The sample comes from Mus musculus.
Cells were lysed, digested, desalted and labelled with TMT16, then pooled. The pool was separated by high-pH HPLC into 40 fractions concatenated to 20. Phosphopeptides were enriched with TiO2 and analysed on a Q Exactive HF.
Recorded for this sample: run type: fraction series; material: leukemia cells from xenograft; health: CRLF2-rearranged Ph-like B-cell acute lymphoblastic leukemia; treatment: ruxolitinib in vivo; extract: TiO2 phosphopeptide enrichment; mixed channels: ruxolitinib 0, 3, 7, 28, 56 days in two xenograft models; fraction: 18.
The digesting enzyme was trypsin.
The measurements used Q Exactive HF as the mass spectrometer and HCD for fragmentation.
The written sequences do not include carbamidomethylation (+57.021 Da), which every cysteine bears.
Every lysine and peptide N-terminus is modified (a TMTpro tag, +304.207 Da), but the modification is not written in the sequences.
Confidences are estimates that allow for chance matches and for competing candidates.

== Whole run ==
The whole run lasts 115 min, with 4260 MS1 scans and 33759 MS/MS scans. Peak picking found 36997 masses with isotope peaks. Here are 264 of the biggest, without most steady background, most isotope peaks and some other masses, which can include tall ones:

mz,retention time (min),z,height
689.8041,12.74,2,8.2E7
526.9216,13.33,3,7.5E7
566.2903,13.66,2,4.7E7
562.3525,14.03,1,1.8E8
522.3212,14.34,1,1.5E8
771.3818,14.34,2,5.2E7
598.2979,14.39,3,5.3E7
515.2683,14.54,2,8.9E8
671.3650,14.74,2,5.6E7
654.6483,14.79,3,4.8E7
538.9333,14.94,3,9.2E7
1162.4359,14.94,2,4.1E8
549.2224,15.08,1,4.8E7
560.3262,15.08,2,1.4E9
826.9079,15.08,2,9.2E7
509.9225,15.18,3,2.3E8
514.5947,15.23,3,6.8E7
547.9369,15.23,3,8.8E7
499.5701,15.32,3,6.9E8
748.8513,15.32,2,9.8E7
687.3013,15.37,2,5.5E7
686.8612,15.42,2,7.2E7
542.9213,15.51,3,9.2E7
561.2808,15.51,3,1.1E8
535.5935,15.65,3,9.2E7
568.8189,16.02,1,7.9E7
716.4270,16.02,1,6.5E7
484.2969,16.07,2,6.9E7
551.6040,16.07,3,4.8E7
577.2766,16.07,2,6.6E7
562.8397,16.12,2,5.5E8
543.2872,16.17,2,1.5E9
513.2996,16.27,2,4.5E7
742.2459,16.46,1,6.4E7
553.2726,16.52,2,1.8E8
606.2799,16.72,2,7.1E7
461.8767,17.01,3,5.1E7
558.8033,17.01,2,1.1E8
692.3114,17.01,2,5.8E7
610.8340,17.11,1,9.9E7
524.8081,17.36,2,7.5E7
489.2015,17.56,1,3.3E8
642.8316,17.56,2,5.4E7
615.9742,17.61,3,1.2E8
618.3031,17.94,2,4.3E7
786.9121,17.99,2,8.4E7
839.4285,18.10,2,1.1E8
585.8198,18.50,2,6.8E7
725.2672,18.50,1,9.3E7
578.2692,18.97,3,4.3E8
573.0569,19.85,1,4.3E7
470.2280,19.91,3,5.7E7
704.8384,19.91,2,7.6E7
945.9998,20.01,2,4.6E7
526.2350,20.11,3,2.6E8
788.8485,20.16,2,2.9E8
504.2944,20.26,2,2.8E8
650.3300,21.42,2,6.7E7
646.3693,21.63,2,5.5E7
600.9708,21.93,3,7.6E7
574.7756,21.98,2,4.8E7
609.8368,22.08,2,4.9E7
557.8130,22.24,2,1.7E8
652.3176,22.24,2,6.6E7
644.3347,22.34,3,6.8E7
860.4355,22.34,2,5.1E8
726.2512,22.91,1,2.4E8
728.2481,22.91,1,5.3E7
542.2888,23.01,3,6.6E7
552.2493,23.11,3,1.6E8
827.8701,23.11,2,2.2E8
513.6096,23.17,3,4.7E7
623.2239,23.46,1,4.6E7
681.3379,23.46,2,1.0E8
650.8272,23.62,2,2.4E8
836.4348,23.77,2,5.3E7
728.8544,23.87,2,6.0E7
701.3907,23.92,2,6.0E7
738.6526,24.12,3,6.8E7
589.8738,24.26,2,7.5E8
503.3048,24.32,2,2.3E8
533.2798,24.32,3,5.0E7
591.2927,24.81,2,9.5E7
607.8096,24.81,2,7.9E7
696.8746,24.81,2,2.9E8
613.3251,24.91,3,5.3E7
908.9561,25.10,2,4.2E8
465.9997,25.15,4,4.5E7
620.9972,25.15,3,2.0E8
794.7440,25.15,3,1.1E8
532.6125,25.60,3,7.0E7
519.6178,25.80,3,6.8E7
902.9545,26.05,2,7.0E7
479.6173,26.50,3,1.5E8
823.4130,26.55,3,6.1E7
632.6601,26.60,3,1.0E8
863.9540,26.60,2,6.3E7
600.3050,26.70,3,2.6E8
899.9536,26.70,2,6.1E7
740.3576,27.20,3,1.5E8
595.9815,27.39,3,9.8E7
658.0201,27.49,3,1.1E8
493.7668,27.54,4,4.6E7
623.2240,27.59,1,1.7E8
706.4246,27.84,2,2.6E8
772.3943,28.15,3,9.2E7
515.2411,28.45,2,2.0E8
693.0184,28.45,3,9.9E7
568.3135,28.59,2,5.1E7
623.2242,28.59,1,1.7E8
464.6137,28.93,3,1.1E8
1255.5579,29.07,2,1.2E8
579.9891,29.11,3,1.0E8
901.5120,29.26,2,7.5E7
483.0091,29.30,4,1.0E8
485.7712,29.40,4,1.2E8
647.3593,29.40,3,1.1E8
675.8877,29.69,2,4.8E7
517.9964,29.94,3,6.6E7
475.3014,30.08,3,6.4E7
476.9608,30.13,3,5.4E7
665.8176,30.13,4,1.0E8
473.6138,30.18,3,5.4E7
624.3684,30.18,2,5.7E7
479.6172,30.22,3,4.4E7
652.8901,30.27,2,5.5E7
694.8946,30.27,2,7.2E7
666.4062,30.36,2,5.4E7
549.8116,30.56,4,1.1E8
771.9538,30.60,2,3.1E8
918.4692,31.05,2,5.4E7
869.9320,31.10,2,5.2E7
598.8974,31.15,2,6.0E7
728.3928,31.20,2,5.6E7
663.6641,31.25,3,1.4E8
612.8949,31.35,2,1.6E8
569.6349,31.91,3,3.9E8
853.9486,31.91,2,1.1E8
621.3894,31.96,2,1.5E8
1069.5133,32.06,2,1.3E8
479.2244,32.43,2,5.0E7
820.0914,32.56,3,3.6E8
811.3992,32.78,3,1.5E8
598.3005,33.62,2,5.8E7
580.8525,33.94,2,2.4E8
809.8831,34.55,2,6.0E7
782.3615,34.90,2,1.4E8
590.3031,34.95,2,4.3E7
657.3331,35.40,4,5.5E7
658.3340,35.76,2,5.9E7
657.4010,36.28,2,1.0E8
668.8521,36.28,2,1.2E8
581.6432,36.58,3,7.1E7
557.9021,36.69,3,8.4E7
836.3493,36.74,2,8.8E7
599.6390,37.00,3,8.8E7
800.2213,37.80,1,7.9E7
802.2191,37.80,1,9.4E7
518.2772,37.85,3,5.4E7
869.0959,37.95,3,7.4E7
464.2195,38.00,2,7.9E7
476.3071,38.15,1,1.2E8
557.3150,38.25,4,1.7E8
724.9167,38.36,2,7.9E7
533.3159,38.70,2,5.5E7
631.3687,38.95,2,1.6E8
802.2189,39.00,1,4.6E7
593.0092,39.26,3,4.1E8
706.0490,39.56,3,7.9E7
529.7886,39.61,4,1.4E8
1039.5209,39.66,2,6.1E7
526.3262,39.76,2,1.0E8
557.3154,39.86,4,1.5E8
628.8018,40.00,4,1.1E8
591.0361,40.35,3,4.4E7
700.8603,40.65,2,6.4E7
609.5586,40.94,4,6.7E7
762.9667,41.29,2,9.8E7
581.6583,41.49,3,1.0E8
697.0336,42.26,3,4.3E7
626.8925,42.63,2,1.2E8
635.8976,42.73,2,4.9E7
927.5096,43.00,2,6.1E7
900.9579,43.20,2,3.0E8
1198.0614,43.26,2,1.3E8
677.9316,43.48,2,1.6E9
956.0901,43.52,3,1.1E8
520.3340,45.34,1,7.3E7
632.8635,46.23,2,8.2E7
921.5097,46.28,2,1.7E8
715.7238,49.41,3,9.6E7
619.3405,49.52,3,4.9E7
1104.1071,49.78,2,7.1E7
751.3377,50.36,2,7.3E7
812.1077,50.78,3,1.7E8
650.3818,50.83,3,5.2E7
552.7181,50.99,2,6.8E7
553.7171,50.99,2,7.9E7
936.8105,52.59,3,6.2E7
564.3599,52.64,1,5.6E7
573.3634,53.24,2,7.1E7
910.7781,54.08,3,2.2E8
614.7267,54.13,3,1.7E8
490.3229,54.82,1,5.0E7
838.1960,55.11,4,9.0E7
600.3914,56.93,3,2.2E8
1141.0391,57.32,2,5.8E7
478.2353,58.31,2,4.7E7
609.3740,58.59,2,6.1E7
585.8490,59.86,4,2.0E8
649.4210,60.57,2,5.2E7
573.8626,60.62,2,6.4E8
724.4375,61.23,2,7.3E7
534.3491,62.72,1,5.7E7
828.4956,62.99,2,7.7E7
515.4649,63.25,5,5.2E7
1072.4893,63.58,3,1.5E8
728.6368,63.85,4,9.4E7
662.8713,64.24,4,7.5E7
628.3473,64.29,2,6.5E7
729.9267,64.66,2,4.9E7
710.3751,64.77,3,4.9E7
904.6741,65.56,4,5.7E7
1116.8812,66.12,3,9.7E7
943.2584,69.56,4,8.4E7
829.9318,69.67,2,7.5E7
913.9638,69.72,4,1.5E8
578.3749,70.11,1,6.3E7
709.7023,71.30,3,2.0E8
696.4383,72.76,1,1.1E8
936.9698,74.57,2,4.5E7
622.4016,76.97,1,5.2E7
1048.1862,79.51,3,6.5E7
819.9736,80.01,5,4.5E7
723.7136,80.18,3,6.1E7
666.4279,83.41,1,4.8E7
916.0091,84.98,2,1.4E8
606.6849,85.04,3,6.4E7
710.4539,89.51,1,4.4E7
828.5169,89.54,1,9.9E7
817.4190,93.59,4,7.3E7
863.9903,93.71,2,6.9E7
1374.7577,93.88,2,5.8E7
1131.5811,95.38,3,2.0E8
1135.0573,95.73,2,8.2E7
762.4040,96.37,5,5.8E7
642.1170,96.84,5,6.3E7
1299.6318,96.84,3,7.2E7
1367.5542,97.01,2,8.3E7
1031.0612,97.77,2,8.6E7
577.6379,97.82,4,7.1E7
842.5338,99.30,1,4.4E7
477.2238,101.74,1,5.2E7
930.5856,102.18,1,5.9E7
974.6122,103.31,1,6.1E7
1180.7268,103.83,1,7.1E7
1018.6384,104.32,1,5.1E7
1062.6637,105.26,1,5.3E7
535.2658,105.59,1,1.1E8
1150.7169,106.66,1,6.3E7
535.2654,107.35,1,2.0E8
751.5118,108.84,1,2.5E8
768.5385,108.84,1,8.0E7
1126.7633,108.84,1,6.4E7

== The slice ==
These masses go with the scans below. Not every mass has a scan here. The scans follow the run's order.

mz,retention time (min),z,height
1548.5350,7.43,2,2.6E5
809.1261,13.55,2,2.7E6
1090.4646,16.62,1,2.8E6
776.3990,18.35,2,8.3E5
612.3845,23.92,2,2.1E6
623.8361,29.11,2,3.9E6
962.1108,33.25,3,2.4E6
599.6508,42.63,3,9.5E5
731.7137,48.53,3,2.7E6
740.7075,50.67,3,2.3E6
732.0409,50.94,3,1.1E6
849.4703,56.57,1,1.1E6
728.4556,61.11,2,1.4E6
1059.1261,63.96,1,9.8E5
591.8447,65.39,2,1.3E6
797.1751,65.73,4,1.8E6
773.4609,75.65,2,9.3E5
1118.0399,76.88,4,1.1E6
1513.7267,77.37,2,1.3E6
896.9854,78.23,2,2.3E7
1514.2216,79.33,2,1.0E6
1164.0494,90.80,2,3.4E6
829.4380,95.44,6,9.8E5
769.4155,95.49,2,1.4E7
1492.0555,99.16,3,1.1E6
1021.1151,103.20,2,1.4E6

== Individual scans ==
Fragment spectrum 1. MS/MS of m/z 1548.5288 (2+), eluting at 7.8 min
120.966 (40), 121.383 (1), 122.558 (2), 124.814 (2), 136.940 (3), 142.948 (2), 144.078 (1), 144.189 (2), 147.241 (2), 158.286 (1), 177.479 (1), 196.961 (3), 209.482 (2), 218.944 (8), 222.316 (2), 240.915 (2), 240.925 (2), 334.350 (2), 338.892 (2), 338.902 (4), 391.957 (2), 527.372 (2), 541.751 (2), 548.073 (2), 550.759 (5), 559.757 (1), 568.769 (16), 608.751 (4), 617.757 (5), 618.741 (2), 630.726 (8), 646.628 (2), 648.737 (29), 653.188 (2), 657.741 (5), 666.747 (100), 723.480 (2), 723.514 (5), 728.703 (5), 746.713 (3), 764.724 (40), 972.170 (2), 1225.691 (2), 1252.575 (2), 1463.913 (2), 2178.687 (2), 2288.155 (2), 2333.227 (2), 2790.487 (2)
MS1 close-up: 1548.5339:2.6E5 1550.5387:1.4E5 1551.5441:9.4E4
Possible sequences: no confident match

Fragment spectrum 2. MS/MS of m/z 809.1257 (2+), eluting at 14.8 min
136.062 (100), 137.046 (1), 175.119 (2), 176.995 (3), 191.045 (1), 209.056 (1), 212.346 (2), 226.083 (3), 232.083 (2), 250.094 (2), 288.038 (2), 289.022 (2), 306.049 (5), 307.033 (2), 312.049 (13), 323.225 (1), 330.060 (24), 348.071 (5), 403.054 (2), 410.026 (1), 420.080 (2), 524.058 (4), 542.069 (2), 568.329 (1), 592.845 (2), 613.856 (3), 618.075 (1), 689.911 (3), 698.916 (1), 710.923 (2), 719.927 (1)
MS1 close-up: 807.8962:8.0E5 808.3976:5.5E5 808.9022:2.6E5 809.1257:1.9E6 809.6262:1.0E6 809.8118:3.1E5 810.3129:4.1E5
Possible sequences: no confident match

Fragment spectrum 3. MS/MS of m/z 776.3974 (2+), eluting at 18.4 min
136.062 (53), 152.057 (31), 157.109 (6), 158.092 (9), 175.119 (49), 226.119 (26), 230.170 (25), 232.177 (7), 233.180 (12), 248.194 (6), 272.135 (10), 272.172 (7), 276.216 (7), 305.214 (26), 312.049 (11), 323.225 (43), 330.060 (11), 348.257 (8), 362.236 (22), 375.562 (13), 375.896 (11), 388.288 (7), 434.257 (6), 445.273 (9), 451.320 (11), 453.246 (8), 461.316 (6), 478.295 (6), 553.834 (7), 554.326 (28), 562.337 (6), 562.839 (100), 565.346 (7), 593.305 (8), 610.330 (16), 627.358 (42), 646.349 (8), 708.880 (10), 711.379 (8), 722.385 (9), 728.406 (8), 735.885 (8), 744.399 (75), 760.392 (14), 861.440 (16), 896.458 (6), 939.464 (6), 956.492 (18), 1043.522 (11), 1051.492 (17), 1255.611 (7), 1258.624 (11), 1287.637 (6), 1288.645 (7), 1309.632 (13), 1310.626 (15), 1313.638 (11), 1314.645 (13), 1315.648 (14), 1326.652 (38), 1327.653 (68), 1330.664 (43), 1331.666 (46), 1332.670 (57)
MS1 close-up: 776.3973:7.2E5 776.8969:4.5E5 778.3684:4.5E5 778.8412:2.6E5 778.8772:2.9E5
Possible sequences: {"GM[Oxidation]SNNTPQLNR": 0.99}
Explained peaks:
- 157.109: y1-H2O
- 158.092: y1-NH3
- 175.119: y1
- 272.135: y2-NH3
- 305.214: intact tag
- 362.236: b1
- 445.273: b2-CH4SO
- 610.330: y5-NH3
- 627.358: y5
- 646.349: b4-CH4SO
- 711.379: y6-NH3
- 728.406: y6
- 744.399: parent-CH4SO++
- 760.392: b5-CH4SO
- 861.440: b6-CH4SO
- 939.464: y8-NH3
- 956.492: y8
- 1043.522: y9

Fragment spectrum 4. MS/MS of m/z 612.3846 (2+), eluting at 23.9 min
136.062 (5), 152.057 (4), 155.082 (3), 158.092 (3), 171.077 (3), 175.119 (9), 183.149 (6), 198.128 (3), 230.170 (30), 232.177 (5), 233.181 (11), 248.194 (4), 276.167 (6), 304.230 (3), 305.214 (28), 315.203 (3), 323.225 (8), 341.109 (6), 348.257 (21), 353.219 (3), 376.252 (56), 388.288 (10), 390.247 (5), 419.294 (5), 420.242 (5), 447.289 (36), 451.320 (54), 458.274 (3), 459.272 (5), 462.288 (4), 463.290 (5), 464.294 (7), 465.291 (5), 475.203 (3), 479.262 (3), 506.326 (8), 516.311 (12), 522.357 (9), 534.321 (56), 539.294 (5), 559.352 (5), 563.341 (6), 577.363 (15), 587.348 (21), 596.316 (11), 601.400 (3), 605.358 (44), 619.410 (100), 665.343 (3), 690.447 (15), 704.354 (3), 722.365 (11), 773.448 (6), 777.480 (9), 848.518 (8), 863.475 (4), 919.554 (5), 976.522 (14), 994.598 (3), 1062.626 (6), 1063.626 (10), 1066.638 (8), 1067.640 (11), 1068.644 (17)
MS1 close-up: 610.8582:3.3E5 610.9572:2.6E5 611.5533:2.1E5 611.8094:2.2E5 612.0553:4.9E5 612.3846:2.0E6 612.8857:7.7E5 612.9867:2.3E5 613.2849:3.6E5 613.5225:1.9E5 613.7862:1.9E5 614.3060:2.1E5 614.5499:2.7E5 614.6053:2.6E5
Possible sequences: {"AASAPAK": 0.90}
Explained peaks:
- 305.214: intact tag
- 348.257: a1
- 376.252: b1
- 419.294: a2
- 447.289: b2
- 451.320: y1
- 506.326: a3
- 516.311: b3-H2O
- 522.357: y2
- 534.321: b3
- 577.363: a4
- 587.348: b4-H2O
- 601.400: y3-H2O
- 605.358: b4
- 619.410: y3
- 690.447: y4
- 773.448: b6
- 777.480: y5
- 848.518: y6

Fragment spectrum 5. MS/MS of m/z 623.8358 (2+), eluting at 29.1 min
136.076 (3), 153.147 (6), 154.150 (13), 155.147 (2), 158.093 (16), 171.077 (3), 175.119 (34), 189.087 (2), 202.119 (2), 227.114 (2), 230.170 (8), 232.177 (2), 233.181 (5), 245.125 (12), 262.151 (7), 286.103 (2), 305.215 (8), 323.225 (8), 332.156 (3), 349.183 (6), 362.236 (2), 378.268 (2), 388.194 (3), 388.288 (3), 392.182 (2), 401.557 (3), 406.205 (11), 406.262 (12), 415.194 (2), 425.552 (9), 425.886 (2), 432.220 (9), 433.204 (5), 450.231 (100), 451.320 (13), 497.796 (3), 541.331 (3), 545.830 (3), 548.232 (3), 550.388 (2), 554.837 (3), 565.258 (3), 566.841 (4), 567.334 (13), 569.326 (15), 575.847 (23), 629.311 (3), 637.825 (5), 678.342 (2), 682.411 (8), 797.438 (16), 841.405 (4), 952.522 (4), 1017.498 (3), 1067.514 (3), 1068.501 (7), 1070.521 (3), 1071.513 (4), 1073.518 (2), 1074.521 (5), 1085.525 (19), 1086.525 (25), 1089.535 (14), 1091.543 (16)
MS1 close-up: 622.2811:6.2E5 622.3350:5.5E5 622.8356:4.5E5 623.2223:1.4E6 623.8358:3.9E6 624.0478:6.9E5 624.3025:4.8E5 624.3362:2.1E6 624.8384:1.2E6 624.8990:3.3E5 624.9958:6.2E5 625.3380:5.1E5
Possible sequences: {"TYLDTSSR": 0.99}
Explained peaks:
- 136.076: imm Y
- 158.093: y1-NH3
- 171.077: int(TS-H2O)
- 175.119: y1
- 189.087: int(TS)
- 245.125: y2-NH3
- 262.151: y2
- 305.215: intact tag
- 332.156: y3-NH3
- 349.183: y3
- 378.268: a1
- 392.182: int(YLD)
- 406.262: b1
- 432.220: y4-H2O
- 433.204: y4-NH3
- 450.231: y4
- 541.331: a2
- 548.232: y5-NH3
- 565.258: y5
- 569.326: b2
- 678.342: y6
- 682.411: b3
- 797.438: b4
- 841.405: y7

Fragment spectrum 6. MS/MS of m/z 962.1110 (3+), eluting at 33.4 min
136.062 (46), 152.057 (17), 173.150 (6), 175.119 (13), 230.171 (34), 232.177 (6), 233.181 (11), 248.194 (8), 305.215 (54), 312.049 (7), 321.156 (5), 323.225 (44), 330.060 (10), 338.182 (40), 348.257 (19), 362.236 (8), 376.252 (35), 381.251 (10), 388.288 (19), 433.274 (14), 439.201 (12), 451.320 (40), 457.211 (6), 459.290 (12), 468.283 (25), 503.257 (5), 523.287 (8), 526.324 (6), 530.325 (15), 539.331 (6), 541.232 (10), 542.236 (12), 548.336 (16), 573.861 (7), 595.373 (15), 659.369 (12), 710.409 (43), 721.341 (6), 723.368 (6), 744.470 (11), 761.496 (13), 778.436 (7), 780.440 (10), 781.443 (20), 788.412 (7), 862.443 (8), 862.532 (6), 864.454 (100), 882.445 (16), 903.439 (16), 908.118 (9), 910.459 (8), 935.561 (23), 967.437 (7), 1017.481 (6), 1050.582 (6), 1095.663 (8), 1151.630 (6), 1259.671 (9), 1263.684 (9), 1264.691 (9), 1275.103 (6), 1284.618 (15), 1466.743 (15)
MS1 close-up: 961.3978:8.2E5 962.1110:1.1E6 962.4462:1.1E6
Possible sequences: {"AM[Oxidation]AEEDNGS[Phospho]IGEETDSSPGRK": 0.99}
Explained peaks:
- 305.215: intact tag
- 348.257: a1
- 376.252: b1
- 381.251: y4++
- 451.320: y1
- 459.290: b2-CH4SO
- 468.283: y6++
- 523.287: b2
- 530.325: b3-CH4SO
- 659.369: b4-CH4SO
- 723.368: b4
- 744.470: y4-NH3
- 761.496: y4
- 788.412: b5-CH4SO
- 903.439: b6-CH4SO
- 910.459: y15-H3PO4++
- 935.561: y6
- 967.437: b6
- 1017.481: b7-CH4SO
- 1050.582: y7
- 1151.630: y8
- 1466.743: y11

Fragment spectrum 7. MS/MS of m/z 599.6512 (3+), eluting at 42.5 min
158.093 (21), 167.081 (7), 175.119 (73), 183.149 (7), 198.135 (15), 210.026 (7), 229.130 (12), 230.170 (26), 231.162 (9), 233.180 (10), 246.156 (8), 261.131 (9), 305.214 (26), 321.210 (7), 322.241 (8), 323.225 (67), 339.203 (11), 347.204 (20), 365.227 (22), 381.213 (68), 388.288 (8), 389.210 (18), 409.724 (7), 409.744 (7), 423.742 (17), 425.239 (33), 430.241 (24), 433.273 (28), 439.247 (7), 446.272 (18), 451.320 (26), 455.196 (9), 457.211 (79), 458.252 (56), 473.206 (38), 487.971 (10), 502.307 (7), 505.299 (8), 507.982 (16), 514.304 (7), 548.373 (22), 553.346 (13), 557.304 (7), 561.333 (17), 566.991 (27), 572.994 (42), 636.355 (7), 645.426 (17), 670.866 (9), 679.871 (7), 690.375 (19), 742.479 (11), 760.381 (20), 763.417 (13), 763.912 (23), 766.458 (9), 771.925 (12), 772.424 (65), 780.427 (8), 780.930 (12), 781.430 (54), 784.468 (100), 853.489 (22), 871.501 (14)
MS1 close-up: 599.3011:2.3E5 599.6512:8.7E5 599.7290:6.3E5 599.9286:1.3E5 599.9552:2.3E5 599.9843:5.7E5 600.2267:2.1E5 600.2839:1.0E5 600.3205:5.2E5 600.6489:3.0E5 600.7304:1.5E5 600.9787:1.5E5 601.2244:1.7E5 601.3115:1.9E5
Possible sequences: {"QQERS[Phospho]PLQSLAR": 0.99}
Explained peaks:
- 158.093: y1-NH3
- 175.119: y1
- 229.130: y2-NH3
- 246.156: y2
- 305.214: intact tag
- 339.203: int(PLQ)
- 423.742: b4++
- 433.273: b1
- 446.272: y4
- 458.252: b5-H3PO4++
- 505.299: y9-H3PO4++
- 557.304: y5-NH3
- 561.333: b2
- 566.991: parent-H3PO4+++
- 670.866: b9-H3PO4++
- 690.375: b3
- 766.458: y7-H2O
- 784.468: y7
- 853.489: y8-H3PO4

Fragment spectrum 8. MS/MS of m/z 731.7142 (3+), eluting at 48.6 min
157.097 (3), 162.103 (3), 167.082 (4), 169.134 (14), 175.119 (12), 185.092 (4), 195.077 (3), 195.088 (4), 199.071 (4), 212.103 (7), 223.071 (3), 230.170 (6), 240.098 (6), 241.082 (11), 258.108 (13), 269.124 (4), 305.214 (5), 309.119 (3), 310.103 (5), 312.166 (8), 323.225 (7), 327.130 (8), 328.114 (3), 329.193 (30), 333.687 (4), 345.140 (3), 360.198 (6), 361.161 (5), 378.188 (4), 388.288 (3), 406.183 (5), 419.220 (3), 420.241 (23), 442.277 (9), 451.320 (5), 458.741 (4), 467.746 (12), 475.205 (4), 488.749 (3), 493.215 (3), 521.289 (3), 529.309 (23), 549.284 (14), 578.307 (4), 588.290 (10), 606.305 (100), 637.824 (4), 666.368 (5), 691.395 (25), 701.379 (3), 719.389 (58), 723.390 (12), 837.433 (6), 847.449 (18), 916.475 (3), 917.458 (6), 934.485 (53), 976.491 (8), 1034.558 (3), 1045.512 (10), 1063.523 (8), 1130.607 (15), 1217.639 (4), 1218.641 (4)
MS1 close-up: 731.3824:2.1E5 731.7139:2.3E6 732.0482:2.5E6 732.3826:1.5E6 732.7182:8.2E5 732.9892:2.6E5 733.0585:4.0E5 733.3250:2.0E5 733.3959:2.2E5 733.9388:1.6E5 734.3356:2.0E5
Possible sequences: {"DEGIQESPVPNGHSLPGR": 0.99}
Explained peaks:
- 157.097: int(SP-CO)
- 167.082: int(SP-H2O)
- 175.119: y1
- 185.092: int(SP)
- 195.088: int(GH)
- 212.103: int(PN)
- 240.098: int(QE-H2O)
- 258.108: int(QE)
- 269.124: int(PNG)
- 305.214: intact tag
- 312.166: y3-NH3
- 327.130: int(QES-H2O)
- 329.193: y3
- 333.687: y6++
- 345.140: int(QES)
- 406.183: int(PNGH)
- 419.220: y8++
- 420.241: b1
- 442.277: y4
- 458.741: y9-H2O++
- 467.746: y9++
- 493.215: int(PNGHS)
- 521.289: a2
- 529.309: y5
- 549.284: b2
- 578.307: a3
- 588.290: b3-H2O
- 606.305: b3
- 666.368: y6
- 691.395: a4
- 701.379: b4-H2O
- 719.389: b4
- 723.390: y7
- 837.433: y8
- 847.449: b5
- 916.475: y9-H2O
- 917.458: y9-NH3
- 934.485: y9
- 976.491: b6
- 1045.512: b7-H2O
- 1063.523: b7
- 1130.607: y11
- 1217.639: y12
- 1218.641: y12 isotope

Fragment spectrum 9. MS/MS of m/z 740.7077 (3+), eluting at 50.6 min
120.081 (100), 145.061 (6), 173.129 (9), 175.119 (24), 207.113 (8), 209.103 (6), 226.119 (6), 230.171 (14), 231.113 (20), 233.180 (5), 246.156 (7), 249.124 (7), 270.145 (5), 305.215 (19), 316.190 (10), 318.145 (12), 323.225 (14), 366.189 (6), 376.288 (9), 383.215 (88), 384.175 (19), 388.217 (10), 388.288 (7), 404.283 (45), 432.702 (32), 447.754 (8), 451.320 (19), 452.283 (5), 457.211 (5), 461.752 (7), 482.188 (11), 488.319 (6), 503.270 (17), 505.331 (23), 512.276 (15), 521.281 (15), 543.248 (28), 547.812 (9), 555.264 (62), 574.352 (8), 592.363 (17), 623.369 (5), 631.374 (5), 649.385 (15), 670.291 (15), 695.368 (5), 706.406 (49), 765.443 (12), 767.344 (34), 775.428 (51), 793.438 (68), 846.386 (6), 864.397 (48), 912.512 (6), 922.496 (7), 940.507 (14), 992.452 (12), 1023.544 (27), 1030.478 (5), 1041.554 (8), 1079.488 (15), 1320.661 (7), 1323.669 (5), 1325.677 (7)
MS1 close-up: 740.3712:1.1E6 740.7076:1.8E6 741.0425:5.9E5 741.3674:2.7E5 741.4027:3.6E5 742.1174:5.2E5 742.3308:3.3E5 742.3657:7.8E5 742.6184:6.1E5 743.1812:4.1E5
Possible sequences: {"VTSGGSFTVSGAPPDGDHAR selected as M+1": 0.99}
Explained peaks:
- 120.081: imm F
- 145.061: int(SG)
- 175.119: y1
- 209.103: int(HA)
- 226.119: int(GAP)
- 231.113: int(FT-H2O)
- 246.156: y2
- 249.124: int(FT)
- 305.215: intact tag
- 366.189: y3-NH3
- 376.288: a1
- 383.215: y3
- 384.175: y7++
- 404.283: b1
- 432.702: y8++
- 482.188: int(PPDGD)
- 505.331: b2
- 555.264: y5
- 574.352: b3-H2O
- 592.363: b3
- 631.374: b4-H2O
- 649.385: b4
- 670.291: y6
- 706.406: b5
- 765.443: a6
- 767.344: y7
- 775.428: b6-H2O
- 793.438: b6
- 846.386: y8-H2O
- 864.397: y8
- 912.512: a7
- 922.496: b7-H2O
- 940.507: b7
- 992.452: y10
- 1023.544: b8-H2O
- 1041.554: b8
- 1079.488: y11

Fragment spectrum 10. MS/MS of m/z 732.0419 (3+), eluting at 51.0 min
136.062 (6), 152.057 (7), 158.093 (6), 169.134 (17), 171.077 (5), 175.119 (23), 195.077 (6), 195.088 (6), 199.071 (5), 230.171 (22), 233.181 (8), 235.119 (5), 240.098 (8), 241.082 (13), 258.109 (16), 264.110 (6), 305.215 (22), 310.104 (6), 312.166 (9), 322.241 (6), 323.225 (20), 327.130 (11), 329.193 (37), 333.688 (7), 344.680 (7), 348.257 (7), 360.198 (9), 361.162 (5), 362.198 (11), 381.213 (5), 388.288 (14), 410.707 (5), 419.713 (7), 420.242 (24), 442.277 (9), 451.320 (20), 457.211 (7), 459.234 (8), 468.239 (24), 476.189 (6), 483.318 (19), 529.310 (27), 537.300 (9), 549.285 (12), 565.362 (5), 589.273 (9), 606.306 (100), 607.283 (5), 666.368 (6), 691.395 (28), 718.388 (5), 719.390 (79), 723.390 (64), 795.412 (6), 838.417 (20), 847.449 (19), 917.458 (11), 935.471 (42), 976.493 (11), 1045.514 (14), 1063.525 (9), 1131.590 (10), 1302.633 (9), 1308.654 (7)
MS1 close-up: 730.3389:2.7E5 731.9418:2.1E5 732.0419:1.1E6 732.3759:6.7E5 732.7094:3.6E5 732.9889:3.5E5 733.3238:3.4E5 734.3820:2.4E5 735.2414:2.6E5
Relative to scan 8, the neutral mass is about 0.98 Da heavier. The peaks in common include that scan's b7, y1, y3, y4, y5, y6, y6++ and y7. Shifted by that mass, divided by the ion's charge: scan 8's y8 to 838.417, y8++ to 419.713, y9 to 935.471, y9++ to 468.239, y11 to 1131.590.
Possible sequences: {"DEGIQESPVPN[Deamidated]GHSLPGR": 0.99}
Explained peaks:
- 158.093: y1-NH3
- 175.119: y1
- 195.088: int(GH)
- 240.098: int(QE-H2O)
- 258.109: int(QE)
- 305.215: intact tag
- 312.166: y3-NH3
- 329.193: y3
- 333.688: y6++
- 362.198: y7++
- 381.213: int(SPVP)
- 410.707: y8-H2O++
- 419.713: y8++
- 420.242: b1
- 442.277: y4
- 459.234: y9-H2O++
- 468.239: y9++
- 529.310: y5
- 549.285: b2
- 606.306: b3
- 607.283: int(PN[Deamidated]GHSL)
- 666.368: y6
- 691.395: a4
- 719.390: b4
- 723.390: y7
- 838.417: y8
- 847.449: b5
- 917.458: y9-H2O
- 935.471: y9
- 976.493: b6
- 1045.514: b7-H2O
- 1063.525: b7
- 1131.590: y11

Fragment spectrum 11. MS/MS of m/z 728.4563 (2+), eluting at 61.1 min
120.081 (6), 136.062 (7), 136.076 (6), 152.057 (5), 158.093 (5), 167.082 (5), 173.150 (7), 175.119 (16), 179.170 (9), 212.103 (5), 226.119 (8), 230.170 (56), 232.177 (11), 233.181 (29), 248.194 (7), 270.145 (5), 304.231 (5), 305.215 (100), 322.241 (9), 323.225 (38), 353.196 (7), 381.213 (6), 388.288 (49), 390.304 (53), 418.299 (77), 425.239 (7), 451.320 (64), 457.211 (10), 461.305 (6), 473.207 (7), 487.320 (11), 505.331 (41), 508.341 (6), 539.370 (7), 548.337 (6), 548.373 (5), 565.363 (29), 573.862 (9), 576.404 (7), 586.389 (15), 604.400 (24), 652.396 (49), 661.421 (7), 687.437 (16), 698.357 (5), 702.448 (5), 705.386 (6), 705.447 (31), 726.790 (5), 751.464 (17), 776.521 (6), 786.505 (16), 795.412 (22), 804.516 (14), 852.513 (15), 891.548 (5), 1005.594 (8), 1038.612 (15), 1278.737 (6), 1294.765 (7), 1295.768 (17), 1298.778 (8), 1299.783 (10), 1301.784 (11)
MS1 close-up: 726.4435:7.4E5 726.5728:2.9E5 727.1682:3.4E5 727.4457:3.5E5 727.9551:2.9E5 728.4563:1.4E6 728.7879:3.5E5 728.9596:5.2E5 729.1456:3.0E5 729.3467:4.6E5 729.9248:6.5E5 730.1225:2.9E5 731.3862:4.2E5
Possible sequences: {"ISVTVSNK": 0.99}
Explained peaks:
- 305.215: intact tag
- 390.304: a1
- 418.299: b1
- 451.320: y1
- 487.320: b2-H2O
- 505.331: b2
- 548.337: y2-NH3
- 565.363: y2
- 576.404: a3
- 586.389: b3-H2O
- 604.400: b3
- 652.396: y3
- 687.437: b4-H2O
- 705.447: b4
- 751.464: y4
- 776.521: a5
- 786.505: b5-H2O
- 804.516: b5
- 852.513: y5
- 891.548: b6
- 1005.594: b7
- 1038.612: y7

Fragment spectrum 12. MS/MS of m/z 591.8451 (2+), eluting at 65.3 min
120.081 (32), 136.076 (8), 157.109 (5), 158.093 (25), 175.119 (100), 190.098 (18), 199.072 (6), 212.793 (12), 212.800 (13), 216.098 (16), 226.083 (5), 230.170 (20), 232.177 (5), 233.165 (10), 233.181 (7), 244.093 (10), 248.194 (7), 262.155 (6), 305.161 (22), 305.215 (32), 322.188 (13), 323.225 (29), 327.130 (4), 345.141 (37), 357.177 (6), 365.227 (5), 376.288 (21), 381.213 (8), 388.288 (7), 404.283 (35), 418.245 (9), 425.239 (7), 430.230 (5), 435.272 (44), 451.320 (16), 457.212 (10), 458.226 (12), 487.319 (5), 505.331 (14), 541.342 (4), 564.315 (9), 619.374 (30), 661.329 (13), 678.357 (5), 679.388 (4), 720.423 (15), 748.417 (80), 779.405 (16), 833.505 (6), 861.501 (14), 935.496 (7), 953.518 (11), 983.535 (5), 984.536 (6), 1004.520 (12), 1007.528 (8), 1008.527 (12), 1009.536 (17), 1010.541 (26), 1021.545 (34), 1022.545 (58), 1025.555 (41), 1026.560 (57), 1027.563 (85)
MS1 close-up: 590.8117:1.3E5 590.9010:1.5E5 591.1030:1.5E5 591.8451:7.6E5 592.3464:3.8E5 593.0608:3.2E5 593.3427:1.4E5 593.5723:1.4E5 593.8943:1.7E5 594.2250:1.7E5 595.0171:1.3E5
Possible sequences: {"VTNEIFR": 0.99}
Explained peaks:
- 120.081: imm F
- 157.109: y1-H2O
- 158.093: y1-NH3
- 175.119: y1
- 305.161: y2-NH3
- 305.215: intact tag
- 322.188: y2
- 327.130: int(TNE-H2O)
- 345.141: int(TNE)
- 357.177: int(NEI)
- 376.288: a1
- 404.283: b1
- 418.245: y3-NH3
- 435.272: y3
- 458.226: int(TNEI)
- 487.319: b2-H2O
- 505.331: b2
- 564.315: y4
- 619.374: b3
- 661.329: y5-NH3
- 678.357: y5
- 720.423: a4
- 748.417: b4
- 779.405: y6
- 833.505: a5
- 861.501: b5

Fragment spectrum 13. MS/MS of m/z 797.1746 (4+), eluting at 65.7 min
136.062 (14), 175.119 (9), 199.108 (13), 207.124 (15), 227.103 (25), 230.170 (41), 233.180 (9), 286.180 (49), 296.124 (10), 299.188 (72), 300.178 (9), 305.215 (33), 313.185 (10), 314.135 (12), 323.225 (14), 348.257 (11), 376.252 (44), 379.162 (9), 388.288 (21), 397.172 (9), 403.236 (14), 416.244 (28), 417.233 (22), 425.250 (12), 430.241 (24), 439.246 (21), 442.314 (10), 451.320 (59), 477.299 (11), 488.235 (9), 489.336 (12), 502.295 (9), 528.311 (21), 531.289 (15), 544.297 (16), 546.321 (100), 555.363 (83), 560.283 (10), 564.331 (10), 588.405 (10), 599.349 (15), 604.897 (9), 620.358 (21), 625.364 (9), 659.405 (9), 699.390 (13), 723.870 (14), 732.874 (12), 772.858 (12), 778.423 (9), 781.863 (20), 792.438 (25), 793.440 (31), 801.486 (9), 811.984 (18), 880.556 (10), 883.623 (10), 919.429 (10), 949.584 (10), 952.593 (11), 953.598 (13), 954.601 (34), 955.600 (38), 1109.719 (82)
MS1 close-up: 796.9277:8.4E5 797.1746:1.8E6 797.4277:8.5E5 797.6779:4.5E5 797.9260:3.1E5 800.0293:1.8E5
Possible sequences: {"ATS[Phospho]PPHLDGTSNPESTVPEKK selected as M+1": 0.90}
Explained peaks:
- 296.124: int(PES-H2O)
- 305.215: intact tag
- 314.135: int(PES)
- 348.257: a1
- 376.252: b1
- 439.246: b6-H3PO4++
- 442.314: y2++
- 451.320: y1
- 477.299: b2
- 488.235: b6++
- 546.321: b3-H3PO4
- 555.363: y4++
- 560.283: int(PPHLD)
- 604.897: y5++
- 659.405: int(PEK)
- 732.874: b12-H3PO4++
- 772.858: b12-H2O++
- 781.863: b12++
- 811.984: y9++
- 883.623: y2
- 1109.719: y4

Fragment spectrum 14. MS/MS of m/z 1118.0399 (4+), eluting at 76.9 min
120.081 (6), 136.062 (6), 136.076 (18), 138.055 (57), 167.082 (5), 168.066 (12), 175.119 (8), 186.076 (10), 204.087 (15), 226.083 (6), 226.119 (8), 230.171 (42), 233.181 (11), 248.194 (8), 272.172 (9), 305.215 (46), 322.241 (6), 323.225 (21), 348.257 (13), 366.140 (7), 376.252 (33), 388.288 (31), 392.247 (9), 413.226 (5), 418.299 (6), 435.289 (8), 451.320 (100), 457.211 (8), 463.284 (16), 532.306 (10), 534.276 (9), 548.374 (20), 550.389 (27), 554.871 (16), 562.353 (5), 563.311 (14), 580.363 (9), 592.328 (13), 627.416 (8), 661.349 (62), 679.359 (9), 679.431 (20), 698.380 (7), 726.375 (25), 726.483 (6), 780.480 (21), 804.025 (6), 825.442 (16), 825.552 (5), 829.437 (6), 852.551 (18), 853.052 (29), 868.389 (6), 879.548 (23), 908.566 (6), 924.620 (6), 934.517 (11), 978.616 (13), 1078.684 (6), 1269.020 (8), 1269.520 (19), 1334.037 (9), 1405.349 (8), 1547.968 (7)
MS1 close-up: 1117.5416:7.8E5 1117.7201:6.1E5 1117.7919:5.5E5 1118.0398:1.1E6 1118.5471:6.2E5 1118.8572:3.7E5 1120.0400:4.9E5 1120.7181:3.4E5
Possible sequences: {"ASES[Phospho]PAGGGSSECRDGEEEENDEPPKVVVTEVK selected as M+2": 0.50, "ASESPAGGGS[Phospho]SECRDGEEEENDEPPKVVVTEVK selected as M+2": 0.15, "ASESPAGGGSS[Phospho]ECRDGEEEENDEPPKVVVTEVK selected as M+2": 0.10, "ASESPAGGGS[Phospho]SECRDGEEEEN[Deamidated]DEPPKVVVTEVK selected as M+1": 0.10}
Explained peaks (best match):
- 226.119: int(PAG)
- 305.215: intact tag
- 348.257: a1
- 376.252: b1
- 435.289: a2
- 451.320: y1
- 463.284: b2
- 550.389: y2
- 592.328: b3
- 627.416: int(PPK)
- 661.349: b4-H3PO4
- 679.431: y3
- 726.483: int(PPKV)
- 780.480: y4
- 804.025: y9++
- 825.552: int(PPKVV)
- 829.437: b6-H3PO4
- 852.551: y10++
- 853.052: y10++ isotope
- 879.548: y5
- 908.566: y11-NH3++
- 924.620: int(PPKVVV)
- 978.616: y6
- 1269.020: b22-H3PO4++
- 1269.520: b22-H3PO4++ isotope

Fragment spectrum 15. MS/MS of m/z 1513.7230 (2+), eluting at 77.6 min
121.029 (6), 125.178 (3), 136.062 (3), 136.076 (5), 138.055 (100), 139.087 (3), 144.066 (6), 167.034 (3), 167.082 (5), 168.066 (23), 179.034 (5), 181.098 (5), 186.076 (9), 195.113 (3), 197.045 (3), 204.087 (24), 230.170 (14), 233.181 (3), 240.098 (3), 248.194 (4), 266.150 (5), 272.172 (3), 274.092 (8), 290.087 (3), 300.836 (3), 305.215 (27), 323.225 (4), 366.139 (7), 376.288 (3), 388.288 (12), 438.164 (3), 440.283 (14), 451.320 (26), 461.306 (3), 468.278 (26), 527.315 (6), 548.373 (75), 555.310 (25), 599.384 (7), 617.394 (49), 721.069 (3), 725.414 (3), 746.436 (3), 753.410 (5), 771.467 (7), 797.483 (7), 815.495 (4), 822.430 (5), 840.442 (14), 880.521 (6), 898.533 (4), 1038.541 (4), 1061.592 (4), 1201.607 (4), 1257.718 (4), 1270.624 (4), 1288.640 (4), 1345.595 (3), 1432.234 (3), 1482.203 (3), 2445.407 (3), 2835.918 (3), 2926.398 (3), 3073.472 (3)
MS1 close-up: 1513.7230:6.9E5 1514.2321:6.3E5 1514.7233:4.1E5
Possible sequences: {"YSPTSPTYSPTS[Phospho]PVYTPTS[Phospho]PK": 0.45, "YSPTSPTYSPTSPVYT[Phospho]PTS[Phospho]PK": 0.30, "YSPTSPTYSPT[Phospho]SPVYTPTS[Phospho]PK": 0.15, "YSPTSPTYSPTSPVY[Phospho]TPTS[Phospho]PK": 0.05}
Explained peaks (best match):
- 136.076: imm Y
- 305.215: intact tag
- 440.283: a1
- 451.320: y1
- 468.278: b1
- 527.315: a2
- 548.373: y2
- 555.310: b2
- 617.394: y3-H3PO4
- 725.414: a4
- 753.410: b4
- 815.495: y5-H3PO4
- 822.430: b5-H2O
- 840.442: b5
- 1038.541: b7
- 1201.607: b8
- 1270.624: b9-H2O
- 1288.640: b9

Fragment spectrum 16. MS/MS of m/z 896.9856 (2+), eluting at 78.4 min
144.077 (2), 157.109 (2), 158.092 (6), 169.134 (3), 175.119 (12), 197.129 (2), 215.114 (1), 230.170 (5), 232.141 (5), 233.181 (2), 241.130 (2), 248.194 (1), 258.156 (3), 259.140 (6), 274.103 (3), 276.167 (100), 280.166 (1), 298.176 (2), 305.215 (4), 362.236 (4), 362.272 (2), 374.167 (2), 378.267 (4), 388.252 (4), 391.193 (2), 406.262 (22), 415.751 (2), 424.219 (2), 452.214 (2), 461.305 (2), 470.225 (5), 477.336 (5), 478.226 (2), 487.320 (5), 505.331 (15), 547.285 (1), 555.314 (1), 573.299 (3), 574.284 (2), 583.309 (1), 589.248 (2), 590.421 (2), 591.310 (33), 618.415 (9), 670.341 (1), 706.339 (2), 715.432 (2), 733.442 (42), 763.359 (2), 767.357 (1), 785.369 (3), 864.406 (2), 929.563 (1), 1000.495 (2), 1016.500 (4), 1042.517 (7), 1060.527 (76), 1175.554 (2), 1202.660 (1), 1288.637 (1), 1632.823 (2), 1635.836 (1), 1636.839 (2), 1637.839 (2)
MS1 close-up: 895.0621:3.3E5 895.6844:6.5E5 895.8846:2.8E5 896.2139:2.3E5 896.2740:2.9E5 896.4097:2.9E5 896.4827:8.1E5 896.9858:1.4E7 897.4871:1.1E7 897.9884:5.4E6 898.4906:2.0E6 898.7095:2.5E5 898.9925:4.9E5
Possible sequences: {"TVLDPVTGDLSDTR": 0.99}
Explained peaks:
- 157.109: y1-H2O
- 158.092: y1-NH3
- 169.134: int(PV-CO)
- 175.119: y1
- 197.129: int(PV)
- 258.156: y2-H2O
- 259.140: y2-NH3
- 274.103: int(TGD)
- 276.167: y2
- 280.166: int(PVT-H2O)
- 298.176: int(PVT)
- 305.215: intact tag
- 374.167: y3-NH3
- 378.267: a1
- 391.193: y3
- 406.262: b1
- 470.225: int(PVTGD)
- 477.336: a2
- 478.226: y4
- 487.320: b2-H2O
- 505.331: b2
- 573.299: y5-H2O
- 574.284: y5-NH3
- 583.309: int(PVTGDL)
- 590.421: a3
- 591.310: y5
- 618.415: b3
- 706.339: y6
- 715.432: b4-H2O
- 733.442: b4
- 763.359: y7
- 864.406: y8
- 929.563: b6
- 1042.517: y10-H2O
- 1060.527: y10
- 1175.554: y11
- 1202.660: b9
- 1288.637: y12

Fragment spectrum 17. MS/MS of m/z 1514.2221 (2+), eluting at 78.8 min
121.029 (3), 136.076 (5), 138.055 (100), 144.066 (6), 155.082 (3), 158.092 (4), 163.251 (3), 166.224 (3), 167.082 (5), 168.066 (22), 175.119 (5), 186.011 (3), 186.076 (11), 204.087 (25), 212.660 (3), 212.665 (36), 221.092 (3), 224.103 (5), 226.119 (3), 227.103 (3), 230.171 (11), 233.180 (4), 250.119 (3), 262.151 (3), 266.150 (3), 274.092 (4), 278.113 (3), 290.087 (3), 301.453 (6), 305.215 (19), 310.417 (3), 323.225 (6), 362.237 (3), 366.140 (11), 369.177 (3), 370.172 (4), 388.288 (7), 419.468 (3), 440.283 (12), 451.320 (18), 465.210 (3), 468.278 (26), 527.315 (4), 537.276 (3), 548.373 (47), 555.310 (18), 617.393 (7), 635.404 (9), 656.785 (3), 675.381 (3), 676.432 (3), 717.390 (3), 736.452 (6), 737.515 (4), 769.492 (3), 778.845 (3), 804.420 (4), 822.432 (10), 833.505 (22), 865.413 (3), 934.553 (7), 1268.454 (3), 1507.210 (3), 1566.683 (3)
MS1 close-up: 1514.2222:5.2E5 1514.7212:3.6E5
Possible sequences: {"YSPTS[Phospho]PTYSPTS[Phospho]PVYTPTSPK selected as M+1": 0.45, "YSPTS[Phospho]PTYS[Phospho]PTSPVYTPTSPK selected as M+1": 0.10, "YSPTSPTYS[Phospho]PTS[Phospho]PVYTPTSPK selected as M+1": 0.10, "YSPT[Phospho]SPTYSPTS[Phospho]PVYTPTSPK selected as M+1": 0.05}
Explained peaks (best match):
- 136.076: imm Y
- 305.215: intact tag
- 440.283: a1
- 451.320: y1
- 468.278: b1
- 527.315: a2
- 548.373: y2
- 555.310: b2
- 617.393: y3-H2O
- 635.404: y3
- 736.452: y4
- 822.432: b5-H3PO4
- 833.505: y5
- 934.553: y6

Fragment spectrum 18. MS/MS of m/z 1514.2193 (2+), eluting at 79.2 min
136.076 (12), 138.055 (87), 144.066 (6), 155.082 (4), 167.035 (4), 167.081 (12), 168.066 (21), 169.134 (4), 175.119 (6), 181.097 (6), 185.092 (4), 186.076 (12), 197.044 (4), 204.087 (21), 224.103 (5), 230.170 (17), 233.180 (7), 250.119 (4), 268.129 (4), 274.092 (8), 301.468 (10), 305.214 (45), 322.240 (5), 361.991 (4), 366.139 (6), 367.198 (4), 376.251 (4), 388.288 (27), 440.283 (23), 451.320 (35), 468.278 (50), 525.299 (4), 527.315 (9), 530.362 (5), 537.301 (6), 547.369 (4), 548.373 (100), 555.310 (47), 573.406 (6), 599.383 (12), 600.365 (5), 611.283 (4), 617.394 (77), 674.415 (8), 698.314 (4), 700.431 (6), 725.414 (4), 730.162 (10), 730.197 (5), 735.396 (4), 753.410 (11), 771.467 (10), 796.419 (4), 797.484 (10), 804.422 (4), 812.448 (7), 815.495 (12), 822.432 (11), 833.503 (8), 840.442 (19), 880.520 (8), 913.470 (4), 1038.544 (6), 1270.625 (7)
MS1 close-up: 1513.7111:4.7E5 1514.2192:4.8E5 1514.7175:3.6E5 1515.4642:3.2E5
Possible sequences: {"YSPTSPTYS[Phospho]PTSPVYTPTS[Phospho]PK selected as M+1": 0.50, "YSPTSPTYSPTS[Phospho]PVYTPTS[Phospho]PK selected as M+1": 0.15, "YSPTSPTYSPTSPVYT[Phospho]PTS[Phospho]PK selected as M+1": 0.10, "YSPTSPTYSPT[Phospho]SPVYTPTS[Phospho]PK selected as M+1": 0.05}
Explained peaks (best match):
- 136.076: imm Y
- 167.081: int(SP-H2O)
- 185.092: int(SP)
- 305.214: intact tag
- 440.283: a1
- 451.320: y1
- 468.278: b1
- 527.315: a2
- 530.362: y2-H2O
- 537.301: b2-H2O
- 548.373: y2
- 555.310: b2
- 617.394: y3-H3PO4
- 725.414: a4
- 735.396: b4-H2O
- 753.410: b4
- 812.448: a5
- 815.495: y5-H3PO4
- 822.432: b5-H2O
- 840.442: b5
- 913.470: y5
- 1038.544: b7
- 1270.625: b9-H3PO4

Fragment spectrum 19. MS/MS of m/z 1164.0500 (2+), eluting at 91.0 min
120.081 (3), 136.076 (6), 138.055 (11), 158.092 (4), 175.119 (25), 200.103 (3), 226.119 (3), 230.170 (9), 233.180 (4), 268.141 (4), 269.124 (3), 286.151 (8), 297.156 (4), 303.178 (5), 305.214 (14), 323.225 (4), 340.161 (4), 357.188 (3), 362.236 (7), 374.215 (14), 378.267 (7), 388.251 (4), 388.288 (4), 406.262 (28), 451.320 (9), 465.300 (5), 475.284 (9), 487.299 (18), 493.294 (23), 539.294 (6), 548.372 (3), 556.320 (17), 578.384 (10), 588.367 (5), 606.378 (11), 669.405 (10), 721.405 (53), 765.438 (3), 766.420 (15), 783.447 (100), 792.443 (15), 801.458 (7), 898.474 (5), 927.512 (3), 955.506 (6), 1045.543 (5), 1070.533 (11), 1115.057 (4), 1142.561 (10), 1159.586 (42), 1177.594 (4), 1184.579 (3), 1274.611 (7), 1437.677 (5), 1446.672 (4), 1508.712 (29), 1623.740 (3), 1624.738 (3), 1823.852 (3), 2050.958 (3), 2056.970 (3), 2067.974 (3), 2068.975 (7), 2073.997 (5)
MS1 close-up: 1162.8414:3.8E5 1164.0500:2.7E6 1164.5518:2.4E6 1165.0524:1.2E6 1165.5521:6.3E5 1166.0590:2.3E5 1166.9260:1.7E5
Possible sequences: {"TSIDAYDNFDNIS[Phospho]LAQR": 0.99}
Explained peaks:
- 120.081: imm F
- 136.076: imm Y
- 158.092: y1-NH3
- 175.119: y1
- 200.103: int(AQ)
- 286.151: y2-NH3
- 303.178: y2
- 305.214: intact tag
- 357.188: y3-NH3
- 374.215: y3
- 378.267: a1
- 406.262: b1
- 465.300: a2
- 475.284: b2-H2O
- 487.299: y4
- 493.294: b2
- 556.320: y5-H3PO4
- 578.384: a3
- 588.367: b3-H2O
- 606.378: b3
- 669.405: y6-H3PO4
- 721.405: b4
- 783.447: y7-H3PO4
- 792.443: b5
- 898.474: y8-H3PO4
- 927.512: a6
- 955.506: b6
- 1045.543: y9-H3PO4
- 1070.533: b7
- 1115.057: parent-H3PO4++
- 1159.586: y10-H3PO4
- 1184.579: b8
- 1274.611: y11-H3PO4
- 1437.677: y12-H3PO4
- 1446.672: b10
- 1508.712: y13-H3PO4
- 1623.740: y14-H3PO4
- 1624.738: y14-H3PO4 isotope
- 1823.852: y16-H3PO4

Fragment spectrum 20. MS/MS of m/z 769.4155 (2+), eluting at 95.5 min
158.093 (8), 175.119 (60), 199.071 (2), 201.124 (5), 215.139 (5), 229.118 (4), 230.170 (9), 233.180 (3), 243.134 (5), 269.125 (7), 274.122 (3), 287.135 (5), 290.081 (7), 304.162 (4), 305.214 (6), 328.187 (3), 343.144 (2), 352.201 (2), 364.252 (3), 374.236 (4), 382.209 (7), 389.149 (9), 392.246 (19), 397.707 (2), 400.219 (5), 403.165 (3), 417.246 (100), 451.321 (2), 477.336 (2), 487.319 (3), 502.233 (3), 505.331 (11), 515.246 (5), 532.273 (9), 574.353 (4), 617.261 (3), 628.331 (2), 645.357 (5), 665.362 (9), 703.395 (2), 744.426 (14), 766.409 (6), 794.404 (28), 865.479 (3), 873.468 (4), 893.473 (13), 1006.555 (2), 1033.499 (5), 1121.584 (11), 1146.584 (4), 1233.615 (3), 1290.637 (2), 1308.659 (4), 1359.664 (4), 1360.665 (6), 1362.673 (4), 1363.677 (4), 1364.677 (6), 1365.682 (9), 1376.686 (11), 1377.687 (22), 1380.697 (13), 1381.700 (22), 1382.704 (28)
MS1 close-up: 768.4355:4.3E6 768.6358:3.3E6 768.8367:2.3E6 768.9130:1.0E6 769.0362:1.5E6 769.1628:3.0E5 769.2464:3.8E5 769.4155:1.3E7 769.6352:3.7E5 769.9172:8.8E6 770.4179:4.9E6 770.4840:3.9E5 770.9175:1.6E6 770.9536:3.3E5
Possible sequences: {"SICEVLDLER": 0.99}
Explained peaks:
- 158.093: y1-NH3
- 175.119: y1
- 201.124: int(EV-CO)
- 215.139: int(LE-CO)
- 229.118: int(EV)
- 243.134: int(LE)
- 274.122: int(IC)
- 287.135: y2-NH3
- 290.081: int(CE)
- 304.162: y2
- 305.214: intact tag
- 328.187: int(VLD)
- 364.252: a1
- 389.149: int(CEV)
- 392.246: b1
- 400.219: y3-NH3
- 403.165: int(ICE)
- 417.246: y3
- 477.336: a2
- 487.319: b2-H2O
- 502.233: int(ICEV)
- 505.331: b2
- 515.246: y4-NH3
- 532.273: y4
- 628.331: y5-NH3
- 645.357: y5
- 665.362: b3
- 744.426: y6
- 766.409: a4
- 794.404: b4
- 865.479: a5
- 873.468: y7
- 893.473: b5
- 1006.555: b6
- 1033.499: y8
- 1121.584: b7
- 1146.584: y9

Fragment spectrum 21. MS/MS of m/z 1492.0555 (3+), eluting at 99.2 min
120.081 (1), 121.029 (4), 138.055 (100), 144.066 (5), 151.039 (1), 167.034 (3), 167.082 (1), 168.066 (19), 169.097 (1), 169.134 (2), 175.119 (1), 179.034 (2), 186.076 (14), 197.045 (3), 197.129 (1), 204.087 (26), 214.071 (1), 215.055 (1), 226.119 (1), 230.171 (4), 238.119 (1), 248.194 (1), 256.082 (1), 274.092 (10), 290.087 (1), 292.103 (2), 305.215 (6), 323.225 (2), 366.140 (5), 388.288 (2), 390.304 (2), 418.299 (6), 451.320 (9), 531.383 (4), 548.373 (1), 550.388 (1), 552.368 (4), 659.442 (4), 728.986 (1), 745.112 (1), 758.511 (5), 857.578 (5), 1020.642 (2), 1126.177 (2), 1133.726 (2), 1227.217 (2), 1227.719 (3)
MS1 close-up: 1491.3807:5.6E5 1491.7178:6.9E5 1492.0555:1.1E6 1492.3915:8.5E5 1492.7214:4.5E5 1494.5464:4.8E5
Possible sequences: not identified

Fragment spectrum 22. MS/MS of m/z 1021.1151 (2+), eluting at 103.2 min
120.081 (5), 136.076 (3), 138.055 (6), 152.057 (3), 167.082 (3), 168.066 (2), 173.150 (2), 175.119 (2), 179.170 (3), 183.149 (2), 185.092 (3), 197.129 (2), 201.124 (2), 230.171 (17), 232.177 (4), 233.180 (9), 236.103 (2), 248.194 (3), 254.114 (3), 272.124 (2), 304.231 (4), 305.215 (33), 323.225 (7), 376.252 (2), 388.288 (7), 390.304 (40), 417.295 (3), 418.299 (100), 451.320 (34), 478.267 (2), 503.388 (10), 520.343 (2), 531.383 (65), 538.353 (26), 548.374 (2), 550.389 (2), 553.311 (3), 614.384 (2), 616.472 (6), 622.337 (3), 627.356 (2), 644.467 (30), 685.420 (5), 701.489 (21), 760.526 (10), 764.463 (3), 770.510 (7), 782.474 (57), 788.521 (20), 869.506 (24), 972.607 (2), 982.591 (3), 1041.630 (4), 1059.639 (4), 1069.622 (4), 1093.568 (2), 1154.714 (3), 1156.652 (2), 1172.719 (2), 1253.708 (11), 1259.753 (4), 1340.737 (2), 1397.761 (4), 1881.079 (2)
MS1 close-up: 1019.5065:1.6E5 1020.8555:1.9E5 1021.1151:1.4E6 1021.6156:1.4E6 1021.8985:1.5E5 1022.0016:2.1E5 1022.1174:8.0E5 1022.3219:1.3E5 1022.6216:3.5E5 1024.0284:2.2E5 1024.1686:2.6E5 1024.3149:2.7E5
Possible sequences: {"LLLGSPSSLSPFSK": 0.99}
Explained peaks:
- 120.081: imm F
- 167.082: int(SP-H2O)
- 185.092: int(SP)
- 201.124: int(SL)
- 254.114: int(SPS-H2O)
- 272.124: int(SPS)
- 305.215: intact tag
- 390.304: a1
- 418.299: b1
- 451.320: y1
- 503.388: a2
- 520.343: y2-H2O
- 531.383: b2
- 538.353: y2
- 616.472: a3
- 627.356: y9++
- 644.467: b3
- 685.420: y3
- 701.489: b4
- 760.526: a5
- 764.463: y4-H2O
- 770.510: b5-H2O
- 782.474: y4
- 788.521: b5
- 869.506: y5
- 972.607: b7
- 982.591: y6
- 1041.630: b8-H2O
- 1059.639: b8
- 1069.622: y7
- 1154.714: b9-H2O
- 1156.652: y8
- 1172.719: b9
- 1253.708: y9
- 1259.753: b10
- 1340.737: y10
- 1397.761: y11

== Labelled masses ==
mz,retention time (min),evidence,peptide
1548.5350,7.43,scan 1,unknown
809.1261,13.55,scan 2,unknown
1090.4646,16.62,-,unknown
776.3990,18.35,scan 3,GM[Oxidation]SNNTPQLNR
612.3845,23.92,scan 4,AASAPAK
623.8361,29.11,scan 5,TYLDTSSR
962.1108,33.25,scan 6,AM[Oxidation]AEEDNGS[Phospho]IGEETDSSPGRK
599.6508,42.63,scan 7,QQERS[Phospho]PLQSLAR
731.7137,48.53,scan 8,DEGIQESPVPNGHSLPGR
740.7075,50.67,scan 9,VTSGGSFTVSGAPPDGDHAR selected as M+1
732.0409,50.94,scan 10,DEGIQESPVPN[Deamidated]GHSLPGR
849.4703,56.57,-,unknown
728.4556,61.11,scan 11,ISVTVSNK
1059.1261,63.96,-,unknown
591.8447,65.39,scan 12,VTNEIFR
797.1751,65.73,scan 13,ATS[Phospho]PPHLDGTSNPESTVPEKK selected as M+1
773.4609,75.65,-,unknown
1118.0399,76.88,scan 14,ASES[Phospho]PAGGGSSECRDGEEEENDEPPKVVVTEVK selected as M+2 (modification uncertain)
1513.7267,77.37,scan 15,YSPTSPTYSPTS[Phospho]PVYTPTS[Phospho]PK (site uncertain)
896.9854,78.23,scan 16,TVLDPVTGDLSDTR
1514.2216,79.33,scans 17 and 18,YSPTSPTYS[Phospho]PTSPVYTPTS[Phospho]PK selected as M+1 (site uncertain)
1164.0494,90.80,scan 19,TSIDAYDNFDNIS[Phospho]LAQR
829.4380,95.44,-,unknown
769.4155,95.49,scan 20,SICEVLDLER
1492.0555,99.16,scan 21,unknown
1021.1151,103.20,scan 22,LLLGSPSSLSPFSK